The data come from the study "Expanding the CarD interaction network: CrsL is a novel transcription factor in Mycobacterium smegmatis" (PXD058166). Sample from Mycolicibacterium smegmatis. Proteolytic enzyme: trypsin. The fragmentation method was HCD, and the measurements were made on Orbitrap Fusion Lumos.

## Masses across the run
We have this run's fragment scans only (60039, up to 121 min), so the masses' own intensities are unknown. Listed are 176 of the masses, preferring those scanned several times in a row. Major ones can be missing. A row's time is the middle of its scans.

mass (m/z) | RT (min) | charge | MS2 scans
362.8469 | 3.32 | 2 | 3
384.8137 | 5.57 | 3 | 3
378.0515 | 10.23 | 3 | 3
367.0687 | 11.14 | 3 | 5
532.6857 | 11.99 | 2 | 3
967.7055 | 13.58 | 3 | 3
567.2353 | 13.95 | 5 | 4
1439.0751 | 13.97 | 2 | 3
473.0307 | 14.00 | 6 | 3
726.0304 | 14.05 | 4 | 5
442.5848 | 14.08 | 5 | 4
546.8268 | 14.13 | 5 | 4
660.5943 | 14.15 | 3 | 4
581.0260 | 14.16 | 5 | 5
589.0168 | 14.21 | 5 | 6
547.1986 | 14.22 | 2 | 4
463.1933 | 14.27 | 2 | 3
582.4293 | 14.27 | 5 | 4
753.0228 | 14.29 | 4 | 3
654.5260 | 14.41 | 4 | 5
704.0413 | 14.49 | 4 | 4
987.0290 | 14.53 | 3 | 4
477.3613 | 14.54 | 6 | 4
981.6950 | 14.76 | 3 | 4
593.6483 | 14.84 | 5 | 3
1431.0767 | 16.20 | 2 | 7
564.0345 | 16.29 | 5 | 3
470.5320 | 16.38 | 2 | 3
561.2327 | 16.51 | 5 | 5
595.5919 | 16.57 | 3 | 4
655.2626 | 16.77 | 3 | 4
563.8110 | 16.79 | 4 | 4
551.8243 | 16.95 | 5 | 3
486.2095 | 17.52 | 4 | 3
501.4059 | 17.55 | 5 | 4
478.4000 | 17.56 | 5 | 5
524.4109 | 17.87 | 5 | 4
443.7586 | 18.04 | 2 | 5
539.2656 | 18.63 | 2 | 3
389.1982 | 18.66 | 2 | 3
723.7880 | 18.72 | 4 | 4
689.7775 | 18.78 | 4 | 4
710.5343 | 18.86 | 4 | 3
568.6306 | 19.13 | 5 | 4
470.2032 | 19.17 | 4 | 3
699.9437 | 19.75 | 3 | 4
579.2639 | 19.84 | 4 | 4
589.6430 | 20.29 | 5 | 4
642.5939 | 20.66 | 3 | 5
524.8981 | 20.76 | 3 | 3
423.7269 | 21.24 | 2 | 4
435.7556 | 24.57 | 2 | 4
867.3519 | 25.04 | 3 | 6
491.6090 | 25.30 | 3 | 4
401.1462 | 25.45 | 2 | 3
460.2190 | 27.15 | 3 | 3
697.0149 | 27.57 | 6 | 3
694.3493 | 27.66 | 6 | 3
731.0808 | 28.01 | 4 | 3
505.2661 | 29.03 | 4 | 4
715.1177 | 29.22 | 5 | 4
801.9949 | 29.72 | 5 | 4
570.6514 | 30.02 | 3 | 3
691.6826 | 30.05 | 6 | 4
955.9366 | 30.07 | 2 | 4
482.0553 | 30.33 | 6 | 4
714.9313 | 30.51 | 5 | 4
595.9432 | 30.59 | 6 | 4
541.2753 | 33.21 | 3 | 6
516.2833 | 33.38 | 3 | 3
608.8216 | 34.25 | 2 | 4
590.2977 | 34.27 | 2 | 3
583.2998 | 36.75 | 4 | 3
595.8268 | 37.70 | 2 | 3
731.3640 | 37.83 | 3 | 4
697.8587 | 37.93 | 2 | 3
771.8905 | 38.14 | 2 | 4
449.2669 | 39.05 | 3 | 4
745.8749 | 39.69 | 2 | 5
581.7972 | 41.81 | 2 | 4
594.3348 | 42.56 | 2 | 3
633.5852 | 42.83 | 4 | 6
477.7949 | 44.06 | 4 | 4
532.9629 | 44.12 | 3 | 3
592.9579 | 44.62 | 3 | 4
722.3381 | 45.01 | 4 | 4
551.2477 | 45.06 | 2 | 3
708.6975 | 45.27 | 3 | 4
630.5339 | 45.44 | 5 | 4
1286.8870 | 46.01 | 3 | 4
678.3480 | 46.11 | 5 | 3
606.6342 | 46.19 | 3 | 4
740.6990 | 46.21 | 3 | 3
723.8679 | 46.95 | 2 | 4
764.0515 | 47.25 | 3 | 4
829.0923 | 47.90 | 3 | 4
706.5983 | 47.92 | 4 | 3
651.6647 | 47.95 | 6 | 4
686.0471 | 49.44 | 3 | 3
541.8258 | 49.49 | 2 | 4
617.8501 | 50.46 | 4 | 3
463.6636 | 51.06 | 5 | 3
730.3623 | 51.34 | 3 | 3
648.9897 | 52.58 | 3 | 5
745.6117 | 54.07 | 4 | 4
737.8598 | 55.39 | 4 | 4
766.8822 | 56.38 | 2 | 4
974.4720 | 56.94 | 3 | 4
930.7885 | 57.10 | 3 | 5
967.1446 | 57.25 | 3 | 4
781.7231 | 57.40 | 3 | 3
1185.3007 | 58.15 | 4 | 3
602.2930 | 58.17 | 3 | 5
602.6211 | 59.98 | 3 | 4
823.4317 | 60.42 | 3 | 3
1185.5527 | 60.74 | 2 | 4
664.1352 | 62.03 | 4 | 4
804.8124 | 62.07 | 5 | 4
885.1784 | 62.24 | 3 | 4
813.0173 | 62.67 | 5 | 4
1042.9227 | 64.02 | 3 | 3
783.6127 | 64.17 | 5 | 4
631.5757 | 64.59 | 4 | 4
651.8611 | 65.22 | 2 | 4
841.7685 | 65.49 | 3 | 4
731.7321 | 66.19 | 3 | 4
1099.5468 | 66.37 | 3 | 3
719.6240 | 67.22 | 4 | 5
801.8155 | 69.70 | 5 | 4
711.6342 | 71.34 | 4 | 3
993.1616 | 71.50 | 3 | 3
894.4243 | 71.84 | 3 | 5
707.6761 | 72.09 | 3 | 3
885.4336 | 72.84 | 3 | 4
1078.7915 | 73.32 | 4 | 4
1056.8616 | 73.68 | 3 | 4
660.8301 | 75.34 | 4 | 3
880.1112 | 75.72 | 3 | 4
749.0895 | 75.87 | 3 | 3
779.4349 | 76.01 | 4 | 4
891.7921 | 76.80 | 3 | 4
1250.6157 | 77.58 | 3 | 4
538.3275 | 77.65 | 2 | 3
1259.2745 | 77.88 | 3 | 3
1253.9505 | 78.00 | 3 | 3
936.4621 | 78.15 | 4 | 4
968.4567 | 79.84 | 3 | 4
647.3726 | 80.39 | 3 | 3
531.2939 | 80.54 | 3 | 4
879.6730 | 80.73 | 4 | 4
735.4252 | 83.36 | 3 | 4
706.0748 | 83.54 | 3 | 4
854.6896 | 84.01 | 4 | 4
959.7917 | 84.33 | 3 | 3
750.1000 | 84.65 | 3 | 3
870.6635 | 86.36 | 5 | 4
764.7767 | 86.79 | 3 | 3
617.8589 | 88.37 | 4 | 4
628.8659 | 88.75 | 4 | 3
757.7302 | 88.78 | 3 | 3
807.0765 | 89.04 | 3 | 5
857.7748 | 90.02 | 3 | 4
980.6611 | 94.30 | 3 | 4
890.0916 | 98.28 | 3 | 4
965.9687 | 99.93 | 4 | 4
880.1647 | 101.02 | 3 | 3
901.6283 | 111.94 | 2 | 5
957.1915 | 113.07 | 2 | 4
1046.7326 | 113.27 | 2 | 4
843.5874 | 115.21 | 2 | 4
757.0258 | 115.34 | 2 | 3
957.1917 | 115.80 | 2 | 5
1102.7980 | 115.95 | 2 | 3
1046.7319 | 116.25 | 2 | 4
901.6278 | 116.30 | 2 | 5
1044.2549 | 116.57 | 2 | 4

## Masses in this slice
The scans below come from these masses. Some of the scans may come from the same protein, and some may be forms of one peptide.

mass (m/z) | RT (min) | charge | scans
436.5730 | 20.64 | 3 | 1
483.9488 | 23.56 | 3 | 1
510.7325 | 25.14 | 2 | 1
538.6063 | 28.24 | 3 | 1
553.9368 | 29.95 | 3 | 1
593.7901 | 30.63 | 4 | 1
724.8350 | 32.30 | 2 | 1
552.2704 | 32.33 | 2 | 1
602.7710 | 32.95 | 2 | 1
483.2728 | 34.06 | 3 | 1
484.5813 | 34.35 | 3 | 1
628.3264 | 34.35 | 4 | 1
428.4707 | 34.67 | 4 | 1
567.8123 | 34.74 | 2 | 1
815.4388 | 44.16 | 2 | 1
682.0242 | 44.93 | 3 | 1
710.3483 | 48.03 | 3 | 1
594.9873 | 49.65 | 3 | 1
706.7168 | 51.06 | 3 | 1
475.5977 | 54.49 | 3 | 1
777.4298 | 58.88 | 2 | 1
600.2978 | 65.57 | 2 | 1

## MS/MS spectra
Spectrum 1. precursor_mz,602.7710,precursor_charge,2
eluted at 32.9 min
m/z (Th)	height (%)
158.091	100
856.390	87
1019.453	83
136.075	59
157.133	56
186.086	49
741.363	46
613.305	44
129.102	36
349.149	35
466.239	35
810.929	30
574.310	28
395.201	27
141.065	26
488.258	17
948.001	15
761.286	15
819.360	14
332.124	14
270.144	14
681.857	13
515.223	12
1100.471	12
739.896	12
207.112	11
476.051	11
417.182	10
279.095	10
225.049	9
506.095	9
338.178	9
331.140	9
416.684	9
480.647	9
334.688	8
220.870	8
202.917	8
Suggested sequence: NAYDQFAGYR
Match probability: 99%
Other candidates: none
Peak annotations: y2 at 338.178 | y3 at 395.201 | y4 at 466.239 | y5 at 613.305 | y6 at 741.363 | y7 at 856.390 | y8 at 1019.453 | b2 at 186.086 | b3 at 349.149 | b3-18 at 331.140 | b3-17 at 332.124 | a2 at 158.091 | int YD at 279.095 | imm Y at 136.075

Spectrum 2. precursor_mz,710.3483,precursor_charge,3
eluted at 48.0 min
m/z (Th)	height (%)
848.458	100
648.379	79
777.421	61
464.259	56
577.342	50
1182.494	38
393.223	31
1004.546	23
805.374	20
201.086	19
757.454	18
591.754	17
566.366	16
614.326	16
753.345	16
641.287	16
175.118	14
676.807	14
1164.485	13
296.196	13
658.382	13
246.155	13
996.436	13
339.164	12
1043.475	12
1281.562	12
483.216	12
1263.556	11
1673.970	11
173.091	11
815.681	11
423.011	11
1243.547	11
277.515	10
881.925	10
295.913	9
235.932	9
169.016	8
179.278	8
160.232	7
Suggested sequence: GPPSGSAQADQEGVAEAIAFAR
Match probability: 99%
Other candidates: none
Peak annotations: y1 at 175.118 | y2 at 246.155 | y3 at 393.223 | y4 at 464.259 | y5 at 577.342 | y6 at 648.379 | y7 at 777.421 | y8 at 848.458 | y10 at 1004.546 | b4 at 339.164 | b6 at 483.216 | b9 at 753.345 | b11 at 996.436 | b13 at 1182.494 | b14 at 1281.562 | b13-18 at 1164.485 | b14-18 at 1263.556 | int AE-28 at 173.091 | int AE at 201.086

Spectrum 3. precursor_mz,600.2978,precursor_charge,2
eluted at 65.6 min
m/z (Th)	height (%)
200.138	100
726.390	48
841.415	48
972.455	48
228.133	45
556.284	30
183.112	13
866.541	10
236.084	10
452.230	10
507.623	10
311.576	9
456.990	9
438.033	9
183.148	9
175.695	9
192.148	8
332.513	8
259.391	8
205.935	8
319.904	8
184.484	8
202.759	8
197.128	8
Suggested sequence: NLMDGLSFFR
Match probability: 90%
Other candidates: none
Peak annotations: y4 at 556.284 | y6 at 726.390 | y7 at 841.415 | y8 at 972.455 | b2 at 228.133 | y3-17 at 452.230 | a2 at 200.138

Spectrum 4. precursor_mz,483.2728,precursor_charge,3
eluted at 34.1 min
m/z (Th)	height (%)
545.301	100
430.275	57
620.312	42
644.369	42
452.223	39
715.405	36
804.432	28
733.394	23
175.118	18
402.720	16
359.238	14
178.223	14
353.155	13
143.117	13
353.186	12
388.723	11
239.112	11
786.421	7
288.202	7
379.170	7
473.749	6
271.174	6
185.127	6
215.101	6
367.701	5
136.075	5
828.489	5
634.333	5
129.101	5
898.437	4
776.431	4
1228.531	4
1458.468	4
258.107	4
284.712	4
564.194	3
Suggested sequence: THNVPALAVDAALR
Match probability: 99%
Other candidates: none
Peak annotations: y1 at 175.118 | y2 at 288.202 | y3 at 359.238 | y4 at 430.275 | y5 at 545.301 | y6 at 644.369 | y7 at 715.405 | y8 at 828.489 | b2 at 239.112 | b3 at 353.155 | b4 at 452.223 | b6 at 620.312 | b7 at 733.394 | b8 at 804.432 | b8^2+ at 402.720 | y2-17 at 271.174 | b8-18 at 786.421 | int AL at 185.127 | int VD at 215.101 | int DAA at 258.107

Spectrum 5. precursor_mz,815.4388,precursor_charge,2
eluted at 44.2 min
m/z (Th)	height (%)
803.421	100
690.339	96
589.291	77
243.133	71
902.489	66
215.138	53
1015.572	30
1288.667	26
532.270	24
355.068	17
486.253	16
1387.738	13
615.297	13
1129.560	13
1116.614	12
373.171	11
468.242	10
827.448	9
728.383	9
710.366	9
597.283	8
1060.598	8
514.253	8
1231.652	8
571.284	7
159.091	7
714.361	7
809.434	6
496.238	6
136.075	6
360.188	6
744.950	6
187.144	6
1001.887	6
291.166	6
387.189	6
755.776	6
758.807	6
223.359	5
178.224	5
Suggested sequence: LEVGDTLVITGPSGSGK
Match probability: 99%
Other candidates: none
Peak annotations: y3 at 291.166 | y6 at 532.270 | y7 at 589.291 | y8 at 690.339 | y9 at 803.421 | y10 at 902.489 | y11 at 1015.572 | y12 at 1116.614 | y13 at 1231.652 | y14 at 1288.667 | y15 at 1387.738 | b2 at 243.133 | b5 at 514.253 | b6 at 615.297 | b7 at 728.383 | b8 at 827.448 | y7-18 at 571.284 | b5-18 at 496.238 | b6-18 at 597.283 | b7-18 at 710.366 | b8-18 at 809.434 | a2 at 215.138 | a5 at 486.253 | int VGDT at 373.171 | int GDTL at 387.189

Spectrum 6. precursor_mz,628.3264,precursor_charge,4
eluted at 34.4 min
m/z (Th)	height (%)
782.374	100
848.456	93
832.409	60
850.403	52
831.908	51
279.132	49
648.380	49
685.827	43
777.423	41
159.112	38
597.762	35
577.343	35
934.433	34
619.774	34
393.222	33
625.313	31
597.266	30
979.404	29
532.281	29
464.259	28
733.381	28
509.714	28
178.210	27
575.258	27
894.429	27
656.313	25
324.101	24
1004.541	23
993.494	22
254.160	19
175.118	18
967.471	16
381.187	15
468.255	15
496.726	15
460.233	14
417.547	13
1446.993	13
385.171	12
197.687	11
Compared with scan 2, the neutral mass is about 381.25 Da heavier. Recurring here: scan 2's y1, y3, y4, y5, y6, y8 and y10.
Suggested sequence: RPKGPPSGSAQADQEGVAEAIAFAR
Match probability: 99%
Other candidates: none
Peak annotations: y1 at 175.118 | y3 at 393.222 | y4 at 464.259 | y5 at 577.343 | y6 at 648.380 | y8 at 848.456 | y10 at 1004.541 | b2 at 254.160 | b10^2+ at 468.255 | b11^2+ at 532.281 | b13^2+ at 625.313 | b16^2+ at 782.374 | b17^2+ at 831.908 | b20^2+ at 967.471 | b17^2+ isotope at 832.409

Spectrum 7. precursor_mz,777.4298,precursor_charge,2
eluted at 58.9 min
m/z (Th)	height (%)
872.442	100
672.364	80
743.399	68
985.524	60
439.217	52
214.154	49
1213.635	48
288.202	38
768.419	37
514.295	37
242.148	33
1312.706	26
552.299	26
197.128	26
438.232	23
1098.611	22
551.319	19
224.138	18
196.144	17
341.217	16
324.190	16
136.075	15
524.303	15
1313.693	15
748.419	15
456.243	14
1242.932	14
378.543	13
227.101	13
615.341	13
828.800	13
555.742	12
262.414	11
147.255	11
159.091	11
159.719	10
Suggested sequence: QLVDLLEAGTPELR
Match probability: 99%
Other candidates: none
Peak annotations: y2 at 288.202 | y4 at 514.295 | y5 at 615.341 | y6 at 672.364 | y7 at 743.399 | y8 at 872.442 | y9 at 985.524 | y10 at 1098.611 | y11 at 1213.635 | y12 at 1312.706 | b2 at 242.148 | b3 at 341.217 | b4 at 456.243 | b2-18 at 224.138 | b3-17 at 324.190 | b4-18 at 438.232 | b4-17 at 439.217 | b5-18 at 551.319 | b5-17 at 552.299 | a2 at 214.154 | p-18^2+ at 768.419 | int PE at 227.101

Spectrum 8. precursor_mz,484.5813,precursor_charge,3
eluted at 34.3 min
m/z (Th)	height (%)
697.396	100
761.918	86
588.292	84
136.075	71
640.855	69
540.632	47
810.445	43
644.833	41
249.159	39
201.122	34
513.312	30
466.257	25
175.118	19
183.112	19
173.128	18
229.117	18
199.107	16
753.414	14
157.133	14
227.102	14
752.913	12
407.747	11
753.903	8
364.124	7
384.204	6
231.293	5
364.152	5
Suggested sequence: YLDEFRDPVAAR
Match probability: 90%
Other candidates: none
Peak annotations: y1 at 175.118 | y5 at 513.312 | y8^2+ at 466.257 | y10^2+ at 588.292 | y11^2+ at 644.833 | a2 at 249.159 | imm Y at 136.075

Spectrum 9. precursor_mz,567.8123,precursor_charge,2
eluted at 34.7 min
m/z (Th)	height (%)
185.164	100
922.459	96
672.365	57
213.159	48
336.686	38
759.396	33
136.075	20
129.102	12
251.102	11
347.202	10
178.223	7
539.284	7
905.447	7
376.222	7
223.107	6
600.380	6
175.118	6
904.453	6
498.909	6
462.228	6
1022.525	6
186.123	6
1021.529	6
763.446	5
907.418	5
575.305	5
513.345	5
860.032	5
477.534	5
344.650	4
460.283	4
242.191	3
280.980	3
Suggested sequence: IVYSPLDATR
Match probability: 99%
Other candidates: none
Peak annotations: y1 at 175.118 | y3 at 347.202 | y4 at 462.228 | y6 at 672.365 | y6^2+ at 336.686 | y7 at 759.396 | y8 at 922.459 | y9 at 1021.529 | b2 at 213.159 | b3 at 376.222 | y8-18 at 904.453 | a2 at 185.164 | int YS-28 at 223.107 | int YS at 251.102 | imm Y at 136.075 | y9 isotope at 1022.525

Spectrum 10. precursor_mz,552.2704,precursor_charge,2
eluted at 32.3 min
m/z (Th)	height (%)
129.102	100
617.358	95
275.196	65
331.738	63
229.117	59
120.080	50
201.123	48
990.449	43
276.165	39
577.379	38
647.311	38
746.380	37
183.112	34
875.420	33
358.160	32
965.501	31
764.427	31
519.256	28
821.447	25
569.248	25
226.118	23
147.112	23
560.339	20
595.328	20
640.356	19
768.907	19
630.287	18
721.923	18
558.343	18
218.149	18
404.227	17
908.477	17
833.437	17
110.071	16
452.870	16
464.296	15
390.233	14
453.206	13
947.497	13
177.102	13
Suggested sequence: LDEVQDWAK
Match probability: 99%
Other candidates: none
Peak annotations: y1 at 147.112 | y2 at 218.149 | y3 at 404.227 | y4 at 519.256 | y5 at 647.311 | y6 at 746.380 | y7 at 875.420 | y8 at 990.449 | b2 at 229.117 | b3 at 358.160 | y1-18 at 129.102 | y5-17 at 630.287 | a2 at 201.123
Further peaks fit a co-eluting peptide: HKVVIIGSGFGGLTAAK (3+, m/z 552.33): y4 at 390.233 | b4 at 464.296 | y6 at 560.339 | b5 at 577.379 | y7 at 617.358 | y8 at 764.427 | y9 at 821.447 | y10 at 908.477 | y11 at 965.501

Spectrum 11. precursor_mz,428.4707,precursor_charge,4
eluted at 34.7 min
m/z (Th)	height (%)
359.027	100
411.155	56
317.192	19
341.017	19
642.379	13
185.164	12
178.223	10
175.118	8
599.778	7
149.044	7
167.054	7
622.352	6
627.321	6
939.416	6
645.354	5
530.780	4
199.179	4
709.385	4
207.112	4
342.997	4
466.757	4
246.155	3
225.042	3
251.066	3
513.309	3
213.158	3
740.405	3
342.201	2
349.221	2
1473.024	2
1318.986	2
Suggested sequence: MKYLDEFRDPVAAR
Match probability: 90%
Other candidates: none
Peak annotations: y1 at 175.118 | y2 at 246.155 | y3 at 317.192 | y5 at 513.309 | y9^2+ at 530.780 | b9^2+ at 599.778

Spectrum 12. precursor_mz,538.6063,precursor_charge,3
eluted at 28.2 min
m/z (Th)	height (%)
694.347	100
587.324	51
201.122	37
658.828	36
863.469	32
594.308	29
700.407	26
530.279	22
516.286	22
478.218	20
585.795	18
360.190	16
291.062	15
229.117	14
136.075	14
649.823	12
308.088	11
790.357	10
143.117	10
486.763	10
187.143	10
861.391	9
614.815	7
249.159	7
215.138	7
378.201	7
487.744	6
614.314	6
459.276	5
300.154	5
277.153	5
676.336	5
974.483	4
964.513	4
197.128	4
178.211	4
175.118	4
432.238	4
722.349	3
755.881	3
Suggested sequence: GLTDGPVLAGGHSYGGR
Match probability: 90%
Other candidates: none
Peak annotations: y1 at 175.118 | y8 at 790.357 | y9 at 861.391 | y10 at 974.483 | y10^2+ at 487.744 | y12^2+ at 585.795 | y13^2+ at 614.314 | y15^2+ at 722.349 | b10-18 at 863.469 | a2 at 143.117 | imm Y at 136.075 | y13^2+ isotope at 614.815

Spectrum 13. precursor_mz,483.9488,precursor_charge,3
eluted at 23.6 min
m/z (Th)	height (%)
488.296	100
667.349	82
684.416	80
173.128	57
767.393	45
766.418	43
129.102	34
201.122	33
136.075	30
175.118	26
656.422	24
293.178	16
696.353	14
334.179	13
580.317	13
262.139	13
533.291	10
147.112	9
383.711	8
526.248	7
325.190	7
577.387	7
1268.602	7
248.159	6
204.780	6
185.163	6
Suggested sequence: RLFAPVVSNYKR
Match probability: 99%
Other candidates: none
Peak annotations: y1 at 175.118 | y4 at 580.317 | y5 at 667.349 | y5^2+ at 334.179 | y6 at 766.418 | y6^2+ at 383.711 | b4 at 488.296 | b5^2+ at 293.178 | b6 at 684.416 | a6 at 656.422 | imm Y at 136.075

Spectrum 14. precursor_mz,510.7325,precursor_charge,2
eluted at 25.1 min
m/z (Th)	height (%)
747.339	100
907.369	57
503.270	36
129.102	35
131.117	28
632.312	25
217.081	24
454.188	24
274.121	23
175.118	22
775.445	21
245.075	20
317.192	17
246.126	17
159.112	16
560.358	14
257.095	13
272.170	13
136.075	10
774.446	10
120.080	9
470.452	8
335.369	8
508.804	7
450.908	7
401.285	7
Suggested sequence: IC(cam)DEWAAR
Match probability: 99%
Other candidates: none
Peak annotations: y1 at 175.118 | y3 at 317.192 | y4 at 503.270 | y5 at 632.312 | y6 at 747.339 | y7 at 907.369 | y7^2+ at 454.188 | b2 at 274.121 | a2 at 246.126 | int DE-28 at 217.081 | int DE at 245.075

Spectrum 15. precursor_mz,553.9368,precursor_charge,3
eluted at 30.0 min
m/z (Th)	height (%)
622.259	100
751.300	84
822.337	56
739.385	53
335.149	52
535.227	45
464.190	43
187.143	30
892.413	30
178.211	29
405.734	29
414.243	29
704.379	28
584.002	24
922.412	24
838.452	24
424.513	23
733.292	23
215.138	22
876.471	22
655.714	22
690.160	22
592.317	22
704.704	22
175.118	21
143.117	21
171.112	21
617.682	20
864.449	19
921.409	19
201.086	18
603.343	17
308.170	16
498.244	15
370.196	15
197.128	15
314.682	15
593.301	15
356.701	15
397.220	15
Suggested sequence: FGVGHLQVAESAEC(cam)R
Match probability: 99%
Other candidates: none
Peak annotations: y1 at 175.118 | y2 at 335.149 | y3 at 464.190 | y4 at 535.227 | y5 at 622.259 | y6 at 751.300 | y7 at 822.337 | y8 at 921.409 | b5 at 498.244 | b7 at 739.385 | b7^2+ at 370.196 | b8 at 838.452 | y6-18 at 733.292 | int VA-28 at 143.117 | int VA at 171.112 | int AE at 201.086 | int GHL at 308.170

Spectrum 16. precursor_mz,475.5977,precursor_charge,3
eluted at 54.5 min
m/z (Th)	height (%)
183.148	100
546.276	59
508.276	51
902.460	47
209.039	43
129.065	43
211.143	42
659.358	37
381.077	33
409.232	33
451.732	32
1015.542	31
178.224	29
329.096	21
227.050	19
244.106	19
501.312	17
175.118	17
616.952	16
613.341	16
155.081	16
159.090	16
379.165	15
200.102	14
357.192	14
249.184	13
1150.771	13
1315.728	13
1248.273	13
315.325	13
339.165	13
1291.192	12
Suggested sequence: GAAPILGWLAHYR
Match probability: 99%
Other candidates: none
Peak annotations: y1 at 175.118 | y4 at 546.276 | y5 at 659.358 | y7 at 902.460 | y7^2+ at 451.732 | y8 at 1015.542 | y8^2+ at 508.276 | y10^2+ at 613.341 | y10^3+ at 409.232 | b2 at 129.065 | b3 at 200.102 | int PI-28 at 183.148 | int PI at 211.143 | int GW at 244.106 | int LGW at 357.192 | imm W at 159.090

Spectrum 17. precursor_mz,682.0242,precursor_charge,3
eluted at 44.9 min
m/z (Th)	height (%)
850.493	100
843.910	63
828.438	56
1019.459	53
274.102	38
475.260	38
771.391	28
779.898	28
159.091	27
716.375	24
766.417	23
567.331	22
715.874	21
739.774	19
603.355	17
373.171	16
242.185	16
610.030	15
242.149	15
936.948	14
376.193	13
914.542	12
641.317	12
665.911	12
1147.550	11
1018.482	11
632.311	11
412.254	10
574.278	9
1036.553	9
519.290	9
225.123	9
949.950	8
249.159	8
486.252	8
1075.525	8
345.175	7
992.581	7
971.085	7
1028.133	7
Suggested sequence: SGEVLQGLLKPNEC(cam)PAFGK
Match probability: 90%
Other candidates: none
Peak annotations: y5 at 519.290 | y9 at 1019.459 | y10 at 1147.550 | y10^2+ at 574.278 | y13^2+ at 715.874 | y14^2+ at 779.898 | b3 at 274.102 | b4 at 373.171 | b5 at 486.252 | y14-17^2+ at 771.391 | a4 at 345.175 | int LQGL at 412.254 | y13^2+ isotope at 716.375

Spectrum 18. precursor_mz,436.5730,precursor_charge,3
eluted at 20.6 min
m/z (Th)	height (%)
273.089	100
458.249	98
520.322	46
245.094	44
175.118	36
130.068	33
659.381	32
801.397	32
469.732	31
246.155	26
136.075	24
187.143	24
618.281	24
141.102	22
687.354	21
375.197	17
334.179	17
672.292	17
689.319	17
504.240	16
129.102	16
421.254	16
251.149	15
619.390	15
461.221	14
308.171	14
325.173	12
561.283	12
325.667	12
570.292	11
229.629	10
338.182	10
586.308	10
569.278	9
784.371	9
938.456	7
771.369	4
Suggested sequence: LHGLVVANEEAR
Match probability: 99%
Other candidates: none
Peak annotations: y1 at 175.118 | y2 at 246.155 | y3 at 375.197 | y4 at 504.240 | y5 at 618.281 | y6 at 689.319 | b2 at 251.149 | b3 at 308.171 | b4 at 421.254 | b5 at 520.322 | b6 at 619.390 | y6-17 at 672.292 | b9-18^2+ at 458.249
Further peaks fit a co-eluting peptide: APSLHNTQPWR (3+, m/z 436.23): y4 at 586.308 | y5 at 687.354 | y6 at 801.397 | y7 at 938.456

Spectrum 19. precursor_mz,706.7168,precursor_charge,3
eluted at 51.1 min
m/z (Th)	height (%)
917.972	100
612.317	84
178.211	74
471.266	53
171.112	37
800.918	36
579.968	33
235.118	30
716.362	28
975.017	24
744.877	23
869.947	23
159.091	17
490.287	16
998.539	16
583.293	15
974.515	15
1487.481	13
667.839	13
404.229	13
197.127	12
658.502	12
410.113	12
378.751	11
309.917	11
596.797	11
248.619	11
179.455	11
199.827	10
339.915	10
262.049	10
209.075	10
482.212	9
Suggested sequence: VALPHLVERLDEVQDWAK
Match probability: 60%
Other candidates: none
Peak annotations: y3 at 404.229 | y13^2+ at 800.918 | y15^2+ at 917.972 | y15^3+ at 612.317 | y16^2+ at 974.515 | b2 at 171.112 | imm W at 159.091 | y16^2+ isotope at 975.017

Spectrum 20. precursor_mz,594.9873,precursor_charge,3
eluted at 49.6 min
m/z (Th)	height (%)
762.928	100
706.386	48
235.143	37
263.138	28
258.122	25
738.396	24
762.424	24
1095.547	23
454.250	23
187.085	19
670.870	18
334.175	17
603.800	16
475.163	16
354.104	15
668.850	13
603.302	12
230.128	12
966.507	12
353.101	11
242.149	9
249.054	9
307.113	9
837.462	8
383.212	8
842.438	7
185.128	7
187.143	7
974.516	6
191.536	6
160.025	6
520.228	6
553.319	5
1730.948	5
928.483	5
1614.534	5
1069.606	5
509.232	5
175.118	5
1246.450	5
Suggested sequence: VYALLQEEVNAVAHAR
Match probability: 99%
Other candidates: none
Peak annotations: y1 at 175.118 | y3 at 383.212 | y4 at 454.250 | y5 at 553.319 | y7 at 738.396 | y8 at 837.462 | y9 at 966.507 | y10 at 1095.547 | y12^2+ at 668.850 | y15^2+ at 842.438 | b2 at 263.138 | b3 at 334.175 | y11-18^2+ at 603.302 | y11-17^2+ at 603.800 | a2 at 235.143 | int AVA at 242.149

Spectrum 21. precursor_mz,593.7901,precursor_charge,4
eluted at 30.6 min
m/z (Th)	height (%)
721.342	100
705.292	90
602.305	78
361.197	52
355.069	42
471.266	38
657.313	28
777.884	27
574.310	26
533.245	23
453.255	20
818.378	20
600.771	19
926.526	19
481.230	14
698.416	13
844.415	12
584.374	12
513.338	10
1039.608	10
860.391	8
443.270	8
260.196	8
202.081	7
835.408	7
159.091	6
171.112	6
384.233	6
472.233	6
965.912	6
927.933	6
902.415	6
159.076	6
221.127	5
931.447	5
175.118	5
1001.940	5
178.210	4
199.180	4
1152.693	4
Suggested sequence: TTVEQHHTHELQLLGDGDWR
Match probability: 90%
Other candidates: none
Peak annotations: y1 at 175.118 | y2 at 361.197 | y4 at 533.245 | y6 at 705.292 | y7 at 818.378 | b10^2+ at 600.771 | b11^2+ at 657.313 | b12^2+ at 721.342 | b12^3+ at 481.230 | b13^2+ at 777.884 | int LG at 171.112 | imm W at 159.091

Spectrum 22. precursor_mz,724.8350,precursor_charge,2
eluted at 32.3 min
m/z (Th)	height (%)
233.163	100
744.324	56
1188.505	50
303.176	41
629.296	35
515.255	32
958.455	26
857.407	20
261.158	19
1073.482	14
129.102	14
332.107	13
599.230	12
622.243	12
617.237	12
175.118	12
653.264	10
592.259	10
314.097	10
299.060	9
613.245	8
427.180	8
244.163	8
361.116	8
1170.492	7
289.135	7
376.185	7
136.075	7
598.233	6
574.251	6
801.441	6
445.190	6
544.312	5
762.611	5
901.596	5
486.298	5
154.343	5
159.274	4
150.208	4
Suggested sequence: FIDDTIDNPDQR
Match probability: 99%
Other candidates: none
Peak annotations: y1 at 175.118 | y2 at 303.176 | y4 at 515.255 | y5 at 629.296 | y6 at 744.324 | y7 at 857.407 | y8 at 958.455 | y9 at 1073.482 | y10 at 1188.505 | b2 at 261.158 | b3 at 376.185 | b5 at 592.259 | y10-18 at 1170.492 | b5-18 at 574.251 | a2 at 233.163 | int DDT-18 at 314.097 | int DDT at 332.107 | int IDDT at 445.190

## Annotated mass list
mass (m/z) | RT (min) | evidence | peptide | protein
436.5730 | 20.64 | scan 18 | LHGLVVANEEAR | ABC transporter domain protein (I7GA58)
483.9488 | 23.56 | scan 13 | RLFAPVVSNYKR | ABC transporter domain protein (I7GA58)
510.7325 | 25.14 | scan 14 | IC(cam)DEWAAR | KANL3/Tex30 alpha/beta hydrolase-like domain-containing protein (I7F6R1)
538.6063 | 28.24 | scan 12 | GLTDGPVLAGGHSYGGR | KANL3/Tex30 alpha/beta hydrolase-like domain-containing protein (I7F6R1)
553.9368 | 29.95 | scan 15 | FGVGHLQVAESAEC(cam)R | Hydrogenase expression/formation protein HypD (I7FIS4)
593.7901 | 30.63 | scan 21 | TTVEQHHTHELQLLGDGDWR | ABC transporter domain protein (I7GA58)
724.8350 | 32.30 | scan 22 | FIDDTIDNPDQR | ABC transporter domain protein (I7GA58)
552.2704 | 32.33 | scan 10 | LDEVQDWAK | ABC transporter domain protein (I7GA58)
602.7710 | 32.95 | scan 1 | NAYDQFAGYR | ABC transporter domain protein (I7GA58)
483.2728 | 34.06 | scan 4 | THNVPALAVDAALR | KANL3/Tex30 alpha/beta hydrolase-like domain-containing protein (I7F6R1)
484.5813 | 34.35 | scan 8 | YLDEFRDPVAAR | Hydrogenase expression/formation protein HypD (I7FIS4)
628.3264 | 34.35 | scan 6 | RPKGPPSGSAQADQEGVAEAIAFAR | KANL3/Tex30 alpha/beta hydrolase-like domain-containing protein (I7F6R1)
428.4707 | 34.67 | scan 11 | MKYLDEFRDPVAAR | Hydrogenase expression/formation protein HypD (I7FIS4)
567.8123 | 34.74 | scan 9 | IVYSPLDATR | Hydrogenase expression/formation protein HypD (I7FIS4)
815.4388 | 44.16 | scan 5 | LEVGDTLVITGPSGSGK | ABC transporter domain protein (I7GA58)
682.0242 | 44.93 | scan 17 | SGEVLQGLLKPNEC(cam)PAFGK | Hydrogenase expression/formation protein HypD (I7FIS4)
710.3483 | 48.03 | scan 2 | GPPSGSAQADQEGVAEAIAFAR | KANL3/Tex30 alpha/beta hydrolase-like domain-containing protein (I7F6R1)
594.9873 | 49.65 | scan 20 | VYALLQEEVNAVAHAR | Integral membrane protein (I7FFI3)
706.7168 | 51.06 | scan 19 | VALPHLVERLDEVQDWAK (uncertain) | ABC transporter domain protein (I7GA58), if the peptide is right
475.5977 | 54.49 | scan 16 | GAAPILGWLAHYR | Integral membrane protein (I7FFI3)
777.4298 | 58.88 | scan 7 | QLVDLLEAGTPELR | Hydrogenase expression/formation protein HypD (I7FIS4)
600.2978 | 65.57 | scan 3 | NLMDGLSFFR | ABC transporter domain protein (I7GA58)

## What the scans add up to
- Scans 1, 3, 5, 10, 13, 18, 21 and 22: 8 peptides of ABC transporter domain protein (MSMEI_3568, I7GA58). These scans cover residues 174-185, 315-326, 376-395, 401-412, 450-466, 541-549 and 609-628 of its 641 residues. Scan 19 may belong here too.
- Scans 2, 4, 6, 12 and 14: 5 peptides of KANL3/Tex30 alpha/beta hydrolase-like domain-containing protein (MSMEI_0805, I7F6R1). These scans cover residues 48-55, 70-111 and 197-210 of its 215 residues.
- Scans 7, 8, 9, 11, 15 and 17: 6 peptides of Hydrogenase expression/formation protein HypD (MSMEI_2218, I7FIS4). These scans cover residues 1-14, 114-123, 231-244 and 300-333 of its 367 residues.
- Scans 16 and 20: 2 peptides of Integral membrane protein (MSMEI_3747, I7FFI3). These scans cover residues 360-388 of its 391 residues.